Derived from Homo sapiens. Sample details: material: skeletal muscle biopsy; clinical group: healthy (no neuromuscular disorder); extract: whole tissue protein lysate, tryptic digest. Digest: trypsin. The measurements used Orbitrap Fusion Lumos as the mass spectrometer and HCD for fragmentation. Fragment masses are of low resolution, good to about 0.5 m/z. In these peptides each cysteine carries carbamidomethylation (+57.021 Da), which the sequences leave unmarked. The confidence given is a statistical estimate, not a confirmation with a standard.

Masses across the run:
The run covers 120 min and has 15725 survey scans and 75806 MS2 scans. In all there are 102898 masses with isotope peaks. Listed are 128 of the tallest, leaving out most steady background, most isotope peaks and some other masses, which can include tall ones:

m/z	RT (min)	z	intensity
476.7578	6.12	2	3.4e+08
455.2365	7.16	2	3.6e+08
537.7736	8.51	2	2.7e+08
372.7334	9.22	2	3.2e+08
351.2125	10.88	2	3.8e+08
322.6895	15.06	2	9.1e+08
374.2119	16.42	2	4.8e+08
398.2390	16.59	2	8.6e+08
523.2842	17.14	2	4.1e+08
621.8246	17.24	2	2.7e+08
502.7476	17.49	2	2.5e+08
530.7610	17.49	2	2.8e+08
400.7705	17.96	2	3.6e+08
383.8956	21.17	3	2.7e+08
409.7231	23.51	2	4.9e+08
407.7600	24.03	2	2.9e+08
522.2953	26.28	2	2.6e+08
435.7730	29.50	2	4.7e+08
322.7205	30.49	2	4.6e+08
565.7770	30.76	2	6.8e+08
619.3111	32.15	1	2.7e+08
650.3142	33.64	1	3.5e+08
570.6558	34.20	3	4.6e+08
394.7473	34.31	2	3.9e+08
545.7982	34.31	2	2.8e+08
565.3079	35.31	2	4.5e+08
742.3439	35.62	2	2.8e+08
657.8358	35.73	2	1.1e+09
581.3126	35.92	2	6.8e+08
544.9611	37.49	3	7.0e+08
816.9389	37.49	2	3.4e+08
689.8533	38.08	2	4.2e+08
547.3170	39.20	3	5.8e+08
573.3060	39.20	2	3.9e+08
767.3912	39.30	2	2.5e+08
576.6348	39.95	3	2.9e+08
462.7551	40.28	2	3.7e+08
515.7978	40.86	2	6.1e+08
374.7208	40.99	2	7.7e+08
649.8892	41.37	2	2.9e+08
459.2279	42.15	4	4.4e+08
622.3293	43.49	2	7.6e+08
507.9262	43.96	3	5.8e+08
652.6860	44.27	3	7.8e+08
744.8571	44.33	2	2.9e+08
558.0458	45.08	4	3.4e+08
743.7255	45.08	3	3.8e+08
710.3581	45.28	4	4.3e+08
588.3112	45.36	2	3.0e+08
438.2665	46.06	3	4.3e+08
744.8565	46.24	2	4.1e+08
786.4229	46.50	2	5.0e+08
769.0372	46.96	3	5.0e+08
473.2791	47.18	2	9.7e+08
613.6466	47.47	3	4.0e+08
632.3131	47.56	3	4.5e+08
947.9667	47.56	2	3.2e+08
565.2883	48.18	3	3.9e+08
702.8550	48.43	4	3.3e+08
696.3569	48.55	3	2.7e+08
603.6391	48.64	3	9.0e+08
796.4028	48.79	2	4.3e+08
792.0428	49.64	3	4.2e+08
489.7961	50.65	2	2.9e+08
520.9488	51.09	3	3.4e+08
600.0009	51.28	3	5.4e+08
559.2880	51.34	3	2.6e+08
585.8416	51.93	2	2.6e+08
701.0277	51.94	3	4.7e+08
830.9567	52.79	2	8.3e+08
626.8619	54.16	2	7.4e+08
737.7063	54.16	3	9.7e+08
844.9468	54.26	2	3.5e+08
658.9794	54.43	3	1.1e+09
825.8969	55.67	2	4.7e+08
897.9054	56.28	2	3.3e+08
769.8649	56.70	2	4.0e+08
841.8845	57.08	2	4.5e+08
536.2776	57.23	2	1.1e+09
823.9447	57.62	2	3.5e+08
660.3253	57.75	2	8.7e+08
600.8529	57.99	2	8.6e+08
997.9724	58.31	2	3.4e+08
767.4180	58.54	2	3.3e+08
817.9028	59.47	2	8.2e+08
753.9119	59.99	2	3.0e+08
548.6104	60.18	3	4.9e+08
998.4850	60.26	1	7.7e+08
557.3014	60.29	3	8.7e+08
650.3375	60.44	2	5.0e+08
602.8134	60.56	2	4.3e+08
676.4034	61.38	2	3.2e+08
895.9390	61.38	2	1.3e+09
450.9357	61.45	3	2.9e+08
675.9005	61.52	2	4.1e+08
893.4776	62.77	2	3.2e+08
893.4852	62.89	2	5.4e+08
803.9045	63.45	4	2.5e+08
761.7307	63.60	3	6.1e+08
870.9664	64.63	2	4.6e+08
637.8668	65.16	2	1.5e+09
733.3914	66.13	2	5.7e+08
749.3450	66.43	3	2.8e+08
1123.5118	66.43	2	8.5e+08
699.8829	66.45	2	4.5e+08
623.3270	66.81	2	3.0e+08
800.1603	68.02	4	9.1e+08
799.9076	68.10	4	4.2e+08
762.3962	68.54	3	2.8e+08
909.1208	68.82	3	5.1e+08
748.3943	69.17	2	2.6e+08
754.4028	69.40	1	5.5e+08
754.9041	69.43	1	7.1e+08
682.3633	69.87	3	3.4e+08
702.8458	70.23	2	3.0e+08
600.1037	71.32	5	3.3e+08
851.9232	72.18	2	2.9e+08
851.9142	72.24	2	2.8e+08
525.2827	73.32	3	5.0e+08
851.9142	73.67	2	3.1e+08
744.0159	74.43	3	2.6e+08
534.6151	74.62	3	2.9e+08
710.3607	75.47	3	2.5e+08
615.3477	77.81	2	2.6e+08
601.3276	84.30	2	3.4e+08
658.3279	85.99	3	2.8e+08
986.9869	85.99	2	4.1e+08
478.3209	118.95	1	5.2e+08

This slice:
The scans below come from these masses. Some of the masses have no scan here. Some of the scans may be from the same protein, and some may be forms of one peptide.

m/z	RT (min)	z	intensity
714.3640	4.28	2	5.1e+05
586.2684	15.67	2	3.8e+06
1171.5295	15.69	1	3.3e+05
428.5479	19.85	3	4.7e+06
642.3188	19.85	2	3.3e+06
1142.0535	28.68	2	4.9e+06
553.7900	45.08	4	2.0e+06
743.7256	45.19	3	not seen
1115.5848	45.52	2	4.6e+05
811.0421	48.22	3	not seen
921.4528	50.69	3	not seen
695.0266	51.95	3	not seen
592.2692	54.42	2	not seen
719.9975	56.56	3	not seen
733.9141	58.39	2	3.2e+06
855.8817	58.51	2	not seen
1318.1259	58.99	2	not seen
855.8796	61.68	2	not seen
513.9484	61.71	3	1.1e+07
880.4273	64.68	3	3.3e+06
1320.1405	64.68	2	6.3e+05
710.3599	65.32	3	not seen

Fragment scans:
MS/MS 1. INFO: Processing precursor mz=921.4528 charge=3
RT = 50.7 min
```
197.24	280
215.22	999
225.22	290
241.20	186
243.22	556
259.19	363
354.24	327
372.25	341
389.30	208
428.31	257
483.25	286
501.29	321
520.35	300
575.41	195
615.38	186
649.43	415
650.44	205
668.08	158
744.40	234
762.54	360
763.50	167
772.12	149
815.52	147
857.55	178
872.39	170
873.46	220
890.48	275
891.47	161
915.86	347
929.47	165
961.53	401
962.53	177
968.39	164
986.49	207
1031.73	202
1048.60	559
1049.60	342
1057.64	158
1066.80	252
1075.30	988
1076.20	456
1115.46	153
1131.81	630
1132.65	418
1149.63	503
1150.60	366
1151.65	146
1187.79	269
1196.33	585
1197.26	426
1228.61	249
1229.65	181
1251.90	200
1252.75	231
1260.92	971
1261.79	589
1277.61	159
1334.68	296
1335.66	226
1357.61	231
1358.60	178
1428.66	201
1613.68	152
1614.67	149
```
Matched peaks: 389.30 = y3, 520.35 = y4, 649.43 = y5, 762.54 = y6, 890.48 = y7, 961.53 = y8, 1048.60 = y9, 1149.63 = y10, 575.41 = y10++, 1277.61 = y12, 1334.68 = y13, 668.08 = y13++, 1031.73 = y19++, 1075.30 = y20++, 1131.81 = y21++, 1196.33 = y22++, 1260.92 = y23++, 243.22 = b2, 372.25 = b3, 501.29 = b4, 986.49 = b8, 1228.61 = b10, 1357.61 = b11, 1428.66 = b12, 772.12 = b14++, 1613.68 = b15, 1057.64 = b20++, 1187.79 = b22++, 744.40 = y6-H2O, 1251.90 = y23-H2O++, 225.22 = b2-H2O, 354.24 = b3-H2O, 483.25 = b4-H2O, 215.22 = a2, 915.86 = p-H2O+++, 650.44 = y5 13C, 763.50 = y6 13C, 891.47 = y7 13C, 962.53 = y8 13C, 1049.60 = y9 13C, 1150.60 = y10 13C, 1229.65 = b10 13C, 1335.66 = y13 13C, 1358.60 = b11 13C, 1614.67 = b15 13C
Best hit: ELEEISERLEEAGGATSAQIEMNKK - 99%
Protein: Myosin-1 (MYH1, P12882) (or a close relative)

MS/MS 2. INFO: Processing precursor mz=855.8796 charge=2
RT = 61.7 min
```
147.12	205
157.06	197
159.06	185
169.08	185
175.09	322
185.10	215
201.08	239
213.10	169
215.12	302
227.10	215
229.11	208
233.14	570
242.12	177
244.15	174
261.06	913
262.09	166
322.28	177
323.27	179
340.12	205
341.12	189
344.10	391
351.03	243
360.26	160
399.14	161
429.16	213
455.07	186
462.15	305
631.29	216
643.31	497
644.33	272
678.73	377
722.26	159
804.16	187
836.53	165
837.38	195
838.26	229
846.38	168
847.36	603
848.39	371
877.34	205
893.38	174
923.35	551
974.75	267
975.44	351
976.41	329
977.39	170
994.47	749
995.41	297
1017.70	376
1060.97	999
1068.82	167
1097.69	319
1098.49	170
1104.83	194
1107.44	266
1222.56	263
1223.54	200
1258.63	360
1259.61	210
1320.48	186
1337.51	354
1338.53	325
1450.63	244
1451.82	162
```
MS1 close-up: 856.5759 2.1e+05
Matched peaks: 147.12 = y1, 262.09 = y2, 462.15 = y4, 722.26 = y6, 923.35 = y8, 994.47 = y9, 1107.44 = y10, 1222.56 = y11, 1337.51 = y12, 1450.63 = y13, 261.06 = b2, 344.10 = y3-NH3, 1320.48 = y12-NH3, 233.14 = a2, 995.41 = y9 13C, 1223.54 = y11 13C, 1338.53 = y12 13C, 1451.82 = y13 13C
Best hit: MEIDDLASNMETVS[+27.9949]K - 90%
Protein: Myosin-1 (MYH1, P12882)

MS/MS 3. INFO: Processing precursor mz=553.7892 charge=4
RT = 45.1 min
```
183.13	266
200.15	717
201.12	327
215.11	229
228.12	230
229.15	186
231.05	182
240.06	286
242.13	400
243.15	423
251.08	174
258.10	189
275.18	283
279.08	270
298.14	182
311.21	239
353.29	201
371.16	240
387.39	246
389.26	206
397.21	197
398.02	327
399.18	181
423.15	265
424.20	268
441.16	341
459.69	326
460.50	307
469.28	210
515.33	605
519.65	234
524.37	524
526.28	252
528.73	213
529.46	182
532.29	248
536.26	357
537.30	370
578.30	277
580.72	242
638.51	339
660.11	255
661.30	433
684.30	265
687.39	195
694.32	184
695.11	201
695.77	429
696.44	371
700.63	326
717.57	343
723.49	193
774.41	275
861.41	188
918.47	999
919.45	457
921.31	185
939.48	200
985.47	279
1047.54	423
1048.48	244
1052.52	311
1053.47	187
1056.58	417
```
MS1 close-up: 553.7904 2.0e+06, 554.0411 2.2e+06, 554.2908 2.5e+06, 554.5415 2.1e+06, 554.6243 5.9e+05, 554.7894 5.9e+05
Matched peaks: 275.18 = y2, 532.29 = y4, 661.30 = y5, 774.41 = y6, 861.41 = y7, 918.47 = y8, 459.69 = y8++, 1047.54 = y9, 524.37 = y9++, 580.72 = y10++, 638.51 = y11++, 695.77 = y12++, 700.63 = y18+++, 242.13 = b2, 243.15 = b4++, 298.14 = b5++, 723.49 = b6, 469.28 = b8++, 1052.52 = b9, 578.30 = b5-NH3, 919.45 = y8 13C, 1048.48 = y9 13C, 1053.47 = b9 13C
Best hit: IKLEQ[-17.0265]QVDDLEGSLEQEKK - 60%; or IKLEQQ[-17.0265]VDDLEGSLEQEKK - 15%
Protein: Myosin-1 (MYH1, P12882) (or a close relative), if the peptide is right

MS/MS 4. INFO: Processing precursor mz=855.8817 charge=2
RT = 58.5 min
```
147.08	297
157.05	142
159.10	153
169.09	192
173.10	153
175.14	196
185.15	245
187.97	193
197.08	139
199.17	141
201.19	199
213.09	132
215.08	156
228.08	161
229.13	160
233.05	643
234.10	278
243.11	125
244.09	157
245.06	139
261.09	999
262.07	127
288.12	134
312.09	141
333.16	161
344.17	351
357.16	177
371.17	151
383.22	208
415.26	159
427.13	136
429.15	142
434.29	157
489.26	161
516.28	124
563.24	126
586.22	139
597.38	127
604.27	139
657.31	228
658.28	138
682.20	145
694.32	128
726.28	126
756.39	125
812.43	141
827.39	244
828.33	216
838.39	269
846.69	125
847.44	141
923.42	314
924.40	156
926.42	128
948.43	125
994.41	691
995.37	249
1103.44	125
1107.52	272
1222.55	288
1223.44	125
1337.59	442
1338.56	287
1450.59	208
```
Same precursor as scan 2, but 3 min earlier. A modification may sit on another residue here, which would move the fragments between the two sites. Recurring here: that scan's b2, y1, y8, y9, y10, y11, y12 and y13.
Matched peaks: 147.08 = y1, 234.10 = y2, 333.16 = y3, 434.29 = y4, 563.24 = y5, 694.32 = y6, 923.42 = y8, 994.41 = y9, 1107.52 = y10, 1222.55 = y11, 1337.59 = y12, 1450.59 = y13, 261.09 = b2, 489.26 = b4, 604.27 = b5, 243.11 = b2-H2O, 586.22 = b5-H2O, 233.05 = a2, 924.40 = y8 13C, 995.37 = y9 13C, 1223.44 = y11 13C, 1338.56 = y12 13C
Best hit: MEIDDLAS[+27.9949]NMETVSK - 85%
Protein: Myosin-1 (MYH1, P12882)

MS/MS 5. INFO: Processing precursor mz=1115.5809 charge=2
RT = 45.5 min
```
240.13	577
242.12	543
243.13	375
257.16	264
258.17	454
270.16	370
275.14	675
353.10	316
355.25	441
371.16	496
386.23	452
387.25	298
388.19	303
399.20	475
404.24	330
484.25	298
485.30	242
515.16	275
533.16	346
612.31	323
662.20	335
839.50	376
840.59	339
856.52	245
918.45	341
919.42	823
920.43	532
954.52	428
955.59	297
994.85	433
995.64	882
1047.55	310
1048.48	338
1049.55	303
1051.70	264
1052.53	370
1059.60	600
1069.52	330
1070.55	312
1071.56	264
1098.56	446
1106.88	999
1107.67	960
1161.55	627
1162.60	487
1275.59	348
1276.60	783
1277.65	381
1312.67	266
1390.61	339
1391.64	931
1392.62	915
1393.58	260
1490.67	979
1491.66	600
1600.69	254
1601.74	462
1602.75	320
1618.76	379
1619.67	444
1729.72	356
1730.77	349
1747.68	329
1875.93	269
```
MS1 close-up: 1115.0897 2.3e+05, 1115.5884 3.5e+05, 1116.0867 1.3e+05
Matched peaks: 275.14 = y2, 404.24 = y3, 533.16 = y4, 662.20 = y5, 919.42 = y8, 1048.48 = y9, 1161.55 = y10, 1276.60 = y11, 1391.64 = y12, 1490.67 = y13, 1618.76 = y14, 1875.93 = y16, 994.85 = y17++, 242.12 = b2, 355.25 = b3, 484.25 = b4, 612.31 = b5, 839.50 = b7, 954.52 = b8, 1069.52 = b9, 257.16 = y2-H2O, 515.16 = y4-H2O, 1600.69 = y14-H2O, 1106.88 = p-H2O++, 920.43 = y8 13C, 955.59 = b8 13C, 1162.60 = y10 13C, 1277.65 = y11 13C, 1392.62 = y12 13C, 1491.66 = y13 13C, 1619.67 = y14 13C
Best hit: IKLEQQVDDLEGSLEQ[+0.9840]EKK - 99%
Protein: Myosin-1 (MYH1, P12882) (or a close relative)

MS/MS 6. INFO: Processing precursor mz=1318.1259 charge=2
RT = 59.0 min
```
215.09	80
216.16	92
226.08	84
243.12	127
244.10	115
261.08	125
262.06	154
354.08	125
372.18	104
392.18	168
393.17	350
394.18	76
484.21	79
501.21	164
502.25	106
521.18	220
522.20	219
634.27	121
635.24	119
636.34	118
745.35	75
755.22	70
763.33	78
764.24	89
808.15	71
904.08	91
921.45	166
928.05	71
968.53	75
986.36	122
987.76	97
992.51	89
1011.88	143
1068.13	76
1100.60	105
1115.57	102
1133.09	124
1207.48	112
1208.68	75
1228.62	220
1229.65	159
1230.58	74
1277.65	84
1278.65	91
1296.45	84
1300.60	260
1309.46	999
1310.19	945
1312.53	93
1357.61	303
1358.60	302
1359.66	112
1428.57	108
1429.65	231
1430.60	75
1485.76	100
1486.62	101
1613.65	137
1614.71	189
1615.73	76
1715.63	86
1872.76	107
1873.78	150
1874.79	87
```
Against scan 1, the neutral mass is about 127.10 Da lighter. The peaks in common include scan 1's b2, b3, b4, b8, b10, b11, b12 and b15. Moved by the same mass, divided by the ion's charge: that scan's y7 to 763.33 (y6 here), y9 to 921.45 (y8 here), y13 to 1207.48 (y12 here), y21++ to 1068.13 (y20++ here).
Matched peaks: 261.08 = y2, 392.18 = y3, 521.18 = y4, 634.27 = y5, 763.33 = y6, 921.45 = y8, 1207.48 = y12, 1278.65 = y13, 1068.13 = y20++, 243.12 = b2, 372.18 = b3, 501.21 = b4, 986.36 = b8, 1228.62 = b10, 1357.61 = b11, 1428.57 = b12, 1485.76 = b13, 1613.65 = b15, 1872.76 = b18, 745.35 = y6-H2O, 226.08 = b2-NH3, 354.08 = b3-H2O, 484.21 = b4-NH3, 968.53 = b8-H2O, 928.05 = b18-H2O++, 215.09 = a2, 1309.46 = p-H2O++, 1208.68 = y12 13C, 1229.65 = b10 13C, 1358.60 = b11 13C, 1486.62 = b13 13C, 1873.78 = b18 13C
Best hit: ELEEISERLEEAGGATSAQ[+0.9840]IEMNK - 65%; or ELEEISERLEEAGGATSAQIEMN[+0.9840]K - 25%
Protein: Myosin-1 (MYH1, P12882) (or a close relative)

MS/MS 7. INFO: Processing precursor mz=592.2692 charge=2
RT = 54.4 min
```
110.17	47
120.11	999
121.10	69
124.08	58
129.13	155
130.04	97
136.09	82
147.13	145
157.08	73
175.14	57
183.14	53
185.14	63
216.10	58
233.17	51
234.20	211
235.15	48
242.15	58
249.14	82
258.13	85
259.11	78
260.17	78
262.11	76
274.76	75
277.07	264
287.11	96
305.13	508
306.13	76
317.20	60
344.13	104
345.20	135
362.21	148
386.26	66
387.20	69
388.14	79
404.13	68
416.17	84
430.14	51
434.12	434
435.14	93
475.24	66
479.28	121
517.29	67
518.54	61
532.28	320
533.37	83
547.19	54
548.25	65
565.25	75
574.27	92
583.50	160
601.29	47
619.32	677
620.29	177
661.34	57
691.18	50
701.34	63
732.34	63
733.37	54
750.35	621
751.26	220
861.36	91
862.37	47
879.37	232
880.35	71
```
Matched peaks: 147.13 = y1, 234.20 = y2, 362.21 = y3, 475.24 = y4, 532.28 = y5, 619.32 = y6, 750.35 = y7, 879.37 = y8, 305.13 = b2, 434.12 = b3, 565.25 = b4, 129.13 = y1-H2O, 216.10 = y2-H2O, 344.13 = y3-H2O, 345.20 = y3-NH3, 601.29 = y6-H2O, 732.34 = y7-H2O, 861.36 = y8-H2O, 287.11 = b2-H2O, 416.17 = b3-H2O, 547.19 = b4-H2O, 691.18 = b6-H2O, 277.07 = a2, 583.50 = p-H2O++, 120.11 = imm. F, 435.14 = b3 13C, 533.37 = y5 13C, 620.29 = y6 13C, 751.26 = y7 13C, 880.35 = y8 13C
Best hit: [+27.9949]-EFEMSGLQSK - 85%
Protein: Myosin-1 (MYH1, P12882)

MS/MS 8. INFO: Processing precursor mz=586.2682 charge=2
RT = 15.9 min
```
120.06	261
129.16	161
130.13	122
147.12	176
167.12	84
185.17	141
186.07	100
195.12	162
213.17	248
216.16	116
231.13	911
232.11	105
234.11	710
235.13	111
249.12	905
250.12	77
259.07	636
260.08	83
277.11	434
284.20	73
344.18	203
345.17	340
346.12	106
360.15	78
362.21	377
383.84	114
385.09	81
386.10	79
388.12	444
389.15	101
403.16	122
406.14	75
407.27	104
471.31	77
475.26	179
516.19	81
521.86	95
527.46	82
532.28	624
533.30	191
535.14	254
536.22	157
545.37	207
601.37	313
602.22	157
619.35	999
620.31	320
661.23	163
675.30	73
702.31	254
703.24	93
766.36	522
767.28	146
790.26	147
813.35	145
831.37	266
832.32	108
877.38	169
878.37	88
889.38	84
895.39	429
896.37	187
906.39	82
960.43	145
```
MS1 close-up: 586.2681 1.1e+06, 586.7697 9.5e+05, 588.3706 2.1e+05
Relative to scan 7, this peptide measures about 12.00 Da lighter. Recurring here: that scan's y1, y2, y3, y4, y5 and y6.
Matched peaks: 147.12 = y1, 234.11 = y2, 362.21 = y3, 475.26 = y4, 532.28 = y5, 619.35 = y6, 766.36 = y7, 383.84 = y7++, 895.39 = y8, 521.86 = y9++, 277.11 = b2, 406.14 = b3, 129.16 = y1-H2O, 216.16 = y2-H2O, 344.18 = y3-H2O, 345.17 = y3-NH3, 877.38 = y8-H2O, 259.07 = b2-H2O, 388.12 = b3-H2O, 535.14 = b4-H2O, 249.12 = a2, 120.06 = imm. F, 389.15 = b3-H2O 13C, 533.30 = y5 13C, 620.31 = y6 13C, 767.28 = y7 13C, 896.37 = y8 13C
Best hit: EFEM[+15.9949]SGLQSK - 99%
Protein: Myosin-1 (MYH1, P12882)

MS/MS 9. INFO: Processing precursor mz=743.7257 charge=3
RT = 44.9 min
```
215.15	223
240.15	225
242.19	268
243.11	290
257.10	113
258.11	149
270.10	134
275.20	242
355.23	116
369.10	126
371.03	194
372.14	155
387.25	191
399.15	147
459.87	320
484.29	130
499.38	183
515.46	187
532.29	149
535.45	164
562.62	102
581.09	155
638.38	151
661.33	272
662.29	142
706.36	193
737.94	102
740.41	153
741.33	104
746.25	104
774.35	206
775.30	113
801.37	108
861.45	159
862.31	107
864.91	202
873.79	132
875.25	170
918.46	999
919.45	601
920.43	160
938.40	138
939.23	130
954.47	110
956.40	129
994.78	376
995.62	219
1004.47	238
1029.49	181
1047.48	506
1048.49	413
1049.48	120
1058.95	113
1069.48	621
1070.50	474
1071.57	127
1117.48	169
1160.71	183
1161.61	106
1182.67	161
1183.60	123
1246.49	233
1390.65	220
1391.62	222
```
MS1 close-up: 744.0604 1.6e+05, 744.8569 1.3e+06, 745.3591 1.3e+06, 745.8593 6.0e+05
Relative to scan 5, this peptide measures about 0.99 Da lighter. Recurring here: that scan's b2, b3, b4, b8, b9, y2 and y17++.
Matched peaks: 275.20 = y2, 532.29 = y4, 661.33 = y5, 774.35 = y6, 861.45 = y7, 918.46 = y8, 459.87 = y8++, 1047.48 = y9, 1160.71 = y10, 581.09 = y10++, 638.38 = y11++, 1390.65 = y12, 938.40 = y16++, 994.78 = y17++, 242.19 = b2, 355.23 = b3, 484.29 = b4, 740.41 = b6, 954.47 = b8, 1069.48 = b9, 535.45 = b9++, 1182.67 = b10, 258.11 = y2-NH3, 387.25 = y3-NH3, 1029.49 = y9-H2O, 737.94 = p-H2O+++, 662.29 = y5 13C, 775.30 = y6 13C, 862.31 = y7 13C, 919.45 = y8 13C, 1048.49 = y9 13C, 1070.50 = b9 13C, 1161.61 = y10 13C, 1183.60 = b10 13C, 1391.62 = y12 13C
Best hit: IKLEQQVDDLEGSLEQEKK - 99%
Protein: Myosin-1 (MYH1, P12882) (or a close relative)

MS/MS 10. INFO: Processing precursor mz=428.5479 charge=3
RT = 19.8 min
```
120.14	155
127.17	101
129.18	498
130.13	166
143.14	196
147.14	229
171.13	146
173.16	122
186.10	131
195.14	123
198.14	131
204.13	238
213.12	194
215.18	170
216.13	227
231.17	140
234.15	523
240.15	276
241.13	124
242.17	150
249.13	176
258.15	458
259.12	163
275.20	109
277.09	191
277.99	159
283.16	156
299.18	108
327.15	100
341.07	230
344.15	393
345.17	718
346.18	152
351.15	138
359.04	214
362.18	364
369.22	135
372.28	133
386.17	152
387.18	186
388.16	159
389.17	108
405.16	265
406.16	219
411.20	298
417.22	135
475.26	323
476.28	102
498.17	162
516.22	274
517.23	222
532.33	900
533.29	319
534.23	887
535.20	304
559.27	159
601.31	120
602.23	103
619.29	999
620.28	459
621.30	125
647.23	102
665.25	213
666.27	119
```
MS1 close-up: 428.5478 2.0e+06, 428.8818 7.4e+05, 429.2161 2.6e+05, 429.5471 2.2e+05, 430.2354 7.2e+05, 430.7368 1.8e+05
Against scan 7, this peptide measures about 100.10 Da heavier. Shared peaks include that scan's y1, y2, y3, y4, y5 and y6. Moved by the same mass: that scan's b3 to 534.23 (b4 here), b4 to 665.25 (b5 here).
Matched peaks: 147.14 = y1, 234.15 = y2, 362.18 = y3, 475.26 = y4, 532.33 = y5, 619.29 = y6, 258.15 = b2, 534.23 = b4, 665.25 = b5, 216.13 = y2-H2O, 345.17 = y3-NH3, 240.15 = b2-H2O, 387.18 = b3-H2O, 516.22 = b4-H2O, 405.16 = b3 or b7++, 120.14 = imm. F, 476.28 = y4 13C, 533.29 = y5 13C, 535.20 = b4 13C, 620.28 = y6 13C, 666.27 = b5 13C
Best hit: KEFEMSGLQSK - 99%
Protein: Myosin-1 (MYH1, P12882)

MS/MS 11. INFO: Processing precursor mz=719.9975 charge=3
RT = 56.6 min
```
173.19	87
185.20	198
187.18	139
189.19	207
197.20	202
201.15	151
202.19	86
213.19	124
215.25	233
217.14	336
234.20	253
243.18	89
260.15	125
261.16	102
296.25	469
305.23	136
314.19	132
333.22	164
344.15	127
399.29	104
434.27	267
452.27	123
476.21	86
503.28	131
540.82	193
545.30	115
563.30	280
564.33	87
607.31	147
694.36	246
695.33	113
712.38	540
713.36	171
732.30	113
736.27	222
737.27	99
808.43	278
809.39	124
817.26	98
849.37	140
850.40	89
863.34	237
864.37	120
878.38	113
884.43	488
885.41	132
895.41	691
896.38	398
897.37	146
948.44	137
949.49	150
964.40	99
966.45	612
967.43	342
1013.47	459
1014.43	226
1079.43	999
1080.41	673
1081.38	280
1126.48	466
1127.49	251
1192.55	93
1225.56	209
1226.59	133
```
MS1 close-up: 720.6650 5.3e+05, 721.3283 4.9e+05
Against scan 4, this peptide measures about 447.22 Da heavier. Recurring here: that scan's y2, y3, y4, y5 and y6.
Matched peaks: 234.20 = y2, 333.22 = y3, 434.27 = y4, 563.30 = y5, 694.36 = y6, 808.43 = y7, 895.41 = y8, 966.45 = y9, 217.14 = b2, 476.21 = b4, 607.31 = b5, 736.27 = b6, 849.37 = b7, 964.40 = b8, 1079.43 = b9, 1192.55 = b10, 863.34 = b15++, 545.30 = y5-H2O, 878.38 = y8-NH3, 948.44 = y9-H2O, 564.33 = y5 13C, 695.33 = y6 13C, 737.27 = b6 13C, 809.39 = y7 13C, 850.40 = b7 13C, 896.38 = y8 13C, 967.43 = y9 13C, 1080.41 = b9 13C
Best hit: SEMKMEIDDLASNMETVSK - 99%
Protein: Myosin-1 (MYH1, P12882)

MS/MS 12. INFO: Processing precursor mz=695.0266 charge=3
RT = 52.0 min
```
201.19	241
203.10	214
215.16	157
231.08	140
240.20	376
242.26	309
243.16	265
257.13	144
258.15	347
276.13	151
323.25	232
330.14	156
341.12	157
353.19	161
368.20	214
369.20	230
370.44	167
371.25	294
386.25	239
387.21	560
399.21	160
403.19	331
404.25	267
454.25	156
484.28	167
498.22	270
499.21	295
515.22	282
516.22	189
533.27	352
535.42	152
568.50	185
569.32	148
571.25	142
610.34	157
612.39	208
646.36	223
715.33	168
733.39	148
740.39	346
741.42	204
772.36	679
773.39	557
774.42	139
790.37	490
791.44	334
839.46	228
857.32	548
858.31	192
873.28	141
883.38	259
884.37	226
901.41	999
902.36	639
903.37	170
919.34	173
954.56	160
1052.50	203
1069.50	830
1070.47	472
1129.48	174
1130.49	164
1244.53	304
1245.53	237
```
Matched peaks: none
Best hit: no reliable match

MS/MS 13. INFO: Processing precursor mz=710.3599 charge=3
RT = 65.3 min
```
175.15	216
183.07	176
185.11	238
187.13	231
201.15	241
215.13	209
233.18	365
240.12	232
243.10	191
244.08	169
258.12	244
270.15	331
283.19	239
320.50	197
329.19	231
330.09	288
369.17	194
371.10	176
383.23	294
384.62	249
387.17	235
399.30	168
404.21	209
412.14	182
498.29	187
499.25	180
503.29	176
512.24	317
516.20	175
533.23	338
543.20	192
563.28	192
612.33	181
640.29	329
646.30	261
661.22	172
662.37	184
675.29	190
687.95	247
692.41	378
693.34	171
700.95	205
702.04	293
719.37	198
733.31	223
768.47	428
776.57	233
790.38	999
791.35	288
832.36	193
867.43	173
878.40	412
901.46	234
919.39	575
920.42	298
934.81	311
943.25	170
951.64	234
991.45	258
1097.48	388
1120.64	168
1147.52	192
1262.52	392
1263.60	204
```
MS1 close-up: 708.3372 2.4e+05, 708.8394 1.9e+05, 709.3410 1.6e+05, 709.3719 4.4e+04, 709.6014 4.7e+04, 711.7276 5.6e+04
Matched peaks: 404.21 = y3, 533.23 = y4, 646.30 = y5, 733.31 = y6, 790.38 = y7, 919.39 = y8, 1147.52 = y10, 1262.52 = y11, 270.15 = b2, 383.23 = b3, 512.24 = b4, 640.29 = b5, 768.47 = b6, 384.62 = b6++, 867.43 = b7, 1097.48 = b9, 258.12 = y2-H2O, 387.17 = y3-NH3, 516.20 = y4-NH3, 612.33 = a5, 791.35 = y7 13C, 920.42 = y8 13C, 1263.60 = y11 13C
Best hit: [+27.9949]-IKLEQQVDDLEGSLEQEK - 85%
Protein: Myosin-1 (MYH1, P12882) (or a close relative)

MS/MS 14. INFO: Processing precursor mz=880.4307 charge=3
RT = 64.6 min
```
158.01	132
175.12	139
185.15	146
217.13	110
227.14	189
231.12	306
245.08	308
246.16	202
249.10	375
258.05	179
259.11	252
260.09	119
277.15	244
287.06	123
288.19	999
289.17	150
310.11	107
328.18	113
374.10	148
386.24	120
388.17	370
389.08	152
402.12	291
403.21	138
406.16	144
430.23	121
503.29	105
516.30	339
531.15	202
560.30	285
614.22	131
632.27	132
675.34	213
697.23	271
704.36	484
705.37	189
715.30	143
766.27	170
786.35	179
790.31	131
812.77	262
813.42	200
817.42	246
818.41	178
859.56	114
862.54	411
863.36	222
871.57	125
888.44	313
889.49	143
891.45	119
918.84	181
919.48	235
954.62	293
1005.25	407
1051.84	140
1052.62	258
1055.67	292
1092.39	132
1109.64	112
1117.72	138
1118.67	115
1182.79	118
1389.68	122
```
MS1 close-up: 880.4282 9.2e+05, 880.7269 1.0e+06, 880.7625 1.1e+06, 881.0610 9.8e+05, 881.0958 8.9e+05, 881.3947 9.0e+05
Matched peaks: 388.17 = y3, 516.30 = y4, 704.36 = y6, 817.42 = y7, 888.44 = y8, 1389.68 = y12, 859.56 = y15++, 277.15 = b2, 406.16 = b3, 259.11 = b2-H2O, 249.10 = a2, 1117.72 = y20++ or b20-H2O++, 705.37 = y6 13C, 889.49 = y8 13C
Best hit: EFEMSGLQSKIEDEQALGMQLQK - 99%
Protein: Myosin-1 (MYH1, P12882)

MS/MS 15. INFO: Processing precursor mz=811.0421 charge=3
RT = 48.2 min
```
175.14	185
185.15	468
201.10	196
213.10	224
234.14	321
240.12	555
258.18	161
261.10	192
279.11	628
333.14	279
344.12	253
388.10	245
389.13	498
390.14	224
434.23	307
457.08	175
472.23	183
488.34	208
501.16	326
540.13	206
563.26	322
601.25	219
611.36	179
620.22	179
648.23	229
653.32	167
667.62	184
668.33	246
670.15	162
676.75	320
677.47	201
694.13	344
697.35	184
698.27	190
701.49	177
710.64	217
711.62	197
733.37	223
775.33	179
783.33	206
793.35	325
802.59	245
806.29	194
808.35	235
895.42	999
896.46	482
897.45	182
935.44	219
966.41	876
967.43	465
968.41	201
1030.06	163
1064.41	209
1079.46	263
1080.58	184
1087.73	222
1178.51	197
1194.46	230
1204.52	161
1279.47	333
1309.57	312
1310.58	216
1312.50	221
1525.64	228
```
Relative to scan 11, the neutral mass is about 273.13 Da heavier. Shared peaks include scan 11's y2, y3, y4, y5, y6, y7, y8 and y9.
Matched peaks: 234.14 = y2, 333.14 = y3, 434.23 = y4, 563.26 = y5, 694.13 = y6, 808.35 = y7, 895.42 = y8, 966.41 = y9, 1079.46 = y10, 540.13 = y10++, 1194.46 = y11, 1309.57 = y12, 653.32 = y17+++, 1087.73 = y19++, 258.18 = b2, 676.75 = b11++, 240.12 = b2-H2O, 457.08 = b4-NH3, 733.37 = b12++ or b19+++, 896.46 = y8 13C, 967.43 = y9 13C, 1080.58 = y10 13C, 1310.58 = y12 13C
Best hit: EKSEM[+15.9949]KMEIDDLASNMETVSK - 70%; or EKSEMKM[+15.9949]EIDDLASNMETVSK - 30%
Protein: Myosin-1 (MYH1, P12882)

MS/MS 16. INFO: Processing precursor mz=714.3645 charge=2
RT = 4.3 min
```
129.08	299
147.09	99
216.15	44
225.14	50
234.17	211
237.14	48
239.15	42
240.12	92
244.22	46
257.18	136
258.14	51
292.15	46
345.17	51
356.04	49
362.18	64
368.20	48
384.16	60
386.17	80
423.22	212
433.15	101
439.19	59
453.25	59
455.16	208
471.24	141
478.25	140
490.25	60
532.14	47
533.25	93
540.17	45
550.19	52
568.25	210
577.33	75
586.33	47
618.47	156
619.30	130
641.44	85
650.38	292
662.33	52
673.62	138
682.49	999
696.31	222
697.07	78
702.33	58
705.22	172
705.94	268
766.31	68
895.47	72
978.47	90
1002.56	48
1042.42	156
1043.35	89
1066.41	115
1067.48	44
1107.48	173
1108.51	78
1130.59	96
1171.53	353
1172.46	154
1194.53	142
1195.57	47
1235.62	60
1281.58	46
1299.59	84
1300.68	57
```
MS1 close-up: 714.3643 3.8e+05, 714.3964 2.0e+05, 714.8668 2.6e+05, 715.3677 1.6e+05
Relative to scan 8, this peptide measures about 256.19 Da heavier. Shared peaks include that scan's y1, y2, y3, y5, y6, y7 and y8. Moved by the same mass, divided by the ion's charge: scan 8's b2 to 533.25 (b4 here), b3 to 662.33 (b5 here), y9++ to 650.38 (y11++ here).
Matched peaks: 147.09 = y1, 234.17 = y2, 362.18 = y3, 532.14 = y5, 619.30 = y6, 766.31 = y7, 895.47 = y8, 1042.42 = y9, 1171.53 = y10, 586.33 = y10++, 1299.59 = y11, 650.38 = y11++, 257.18 = b2, 386.17 = b3, 533.25 = b4, 662.33 = b5, 1066.41 = b9, 1194.53 = b10, 129.08 = y1-H2O, 216.15 = y2-H2O, 345.17 = y3-NH3, 439.19 = y8-H2O++, 577.33 = y10-H2O++, 239.15 = b2-H2O, 240.12 = b2-NH3, 368.20 = b3-H2O, 641.44 = b11++ or y11-H2O++, 705.22 = p-H2O++, 1043.35 = y9 13C, 1067.48 = b9 13C, 1172.46 = y10 13C, 1195.57 = b10 13C, 1300.68 = y11 13C
Best hit: KKEFEM[+15.9949]SGLQSK - 99%
Protein: Myosin-1 (MYH1, P12882)

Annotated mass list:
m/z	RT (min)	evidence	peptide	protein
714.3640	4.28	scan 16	KKEFEM[+15.9949]SGLQSK	MYH1
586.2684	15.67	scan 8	EFEM[+15.9949]SGLQSK	MYH1
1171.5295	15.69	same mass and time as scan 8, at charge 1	EFEM[+15.9949]SGLQSK	MYH1
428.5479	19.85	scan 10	KEFEMSGLQSK	MYH1
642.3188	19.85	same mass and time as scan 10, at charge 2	KEFEMSGLQSK	MYH1
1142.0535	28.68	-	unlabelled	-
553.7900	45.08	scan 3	IKLEQ[-17.0265]QVDDLEGSLEQEKK (uncertain)	MYH1 (or a close relative), if the peptide is right
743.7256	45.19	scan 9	IKLEQQVDDLEGSLEQEKK	MYH1 (or a close relative)
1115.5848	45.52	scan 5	IKLEQQVDDLEGSLEQ[+0.9840]EKK	MYH1 (or a close relative)
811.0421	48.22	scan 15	EKSEM[+15.9949]KMEIDDLASNMETVSK (site uncertain)	MYH1
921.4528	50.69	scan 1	ELEEISERLEEAGGATSAQIEMNKK	MYH1 (or a close relative)
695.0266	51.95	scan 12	unlabelled	-
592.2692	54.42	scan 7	[+27.9949]-EFEMSGLQSK	MYH1
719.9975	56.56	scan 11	SEMKMEIDDLASNMETVSK	MYH1
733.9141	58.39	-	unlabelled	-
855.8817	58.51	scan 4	MEIDDLAS[+27.9949]NMETVSK	MYH1
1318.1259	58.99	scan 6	ELEEISERLEEAGGATSAQ[+0.9840]IEMNK (site uncertain)	MYH1 (or a close relative)
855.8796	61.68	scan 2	MEIDDLASNMETVS[+27.9949]K	MYH1
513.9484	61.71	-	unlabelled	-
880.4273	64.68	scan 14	EFEMSGLQSKIEDEQALGMQLQK	MYH1
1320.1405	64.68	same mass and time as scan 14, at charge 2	EFEMSGLQSKIEDEQALGMQLQK	MYH1
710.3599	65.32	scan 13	[+27.9949]-IKLEQQVDDLEGSLEQEK	MYH1 (or a close relative)

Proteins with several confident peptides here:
- Scans 1, 2, 4, 5, 6, 7, 8, 9, 10, 11, 13, 14, 15 and 16: 11 peptides of Myosin-1 (MYH1, P12882). These scans cover residues 1029-1047, 1086-1110, 1146-1170 and 1224-1244 of its 1939 residues. 4 of the peptides could also come from a close relative. Scan 3 may belong here too.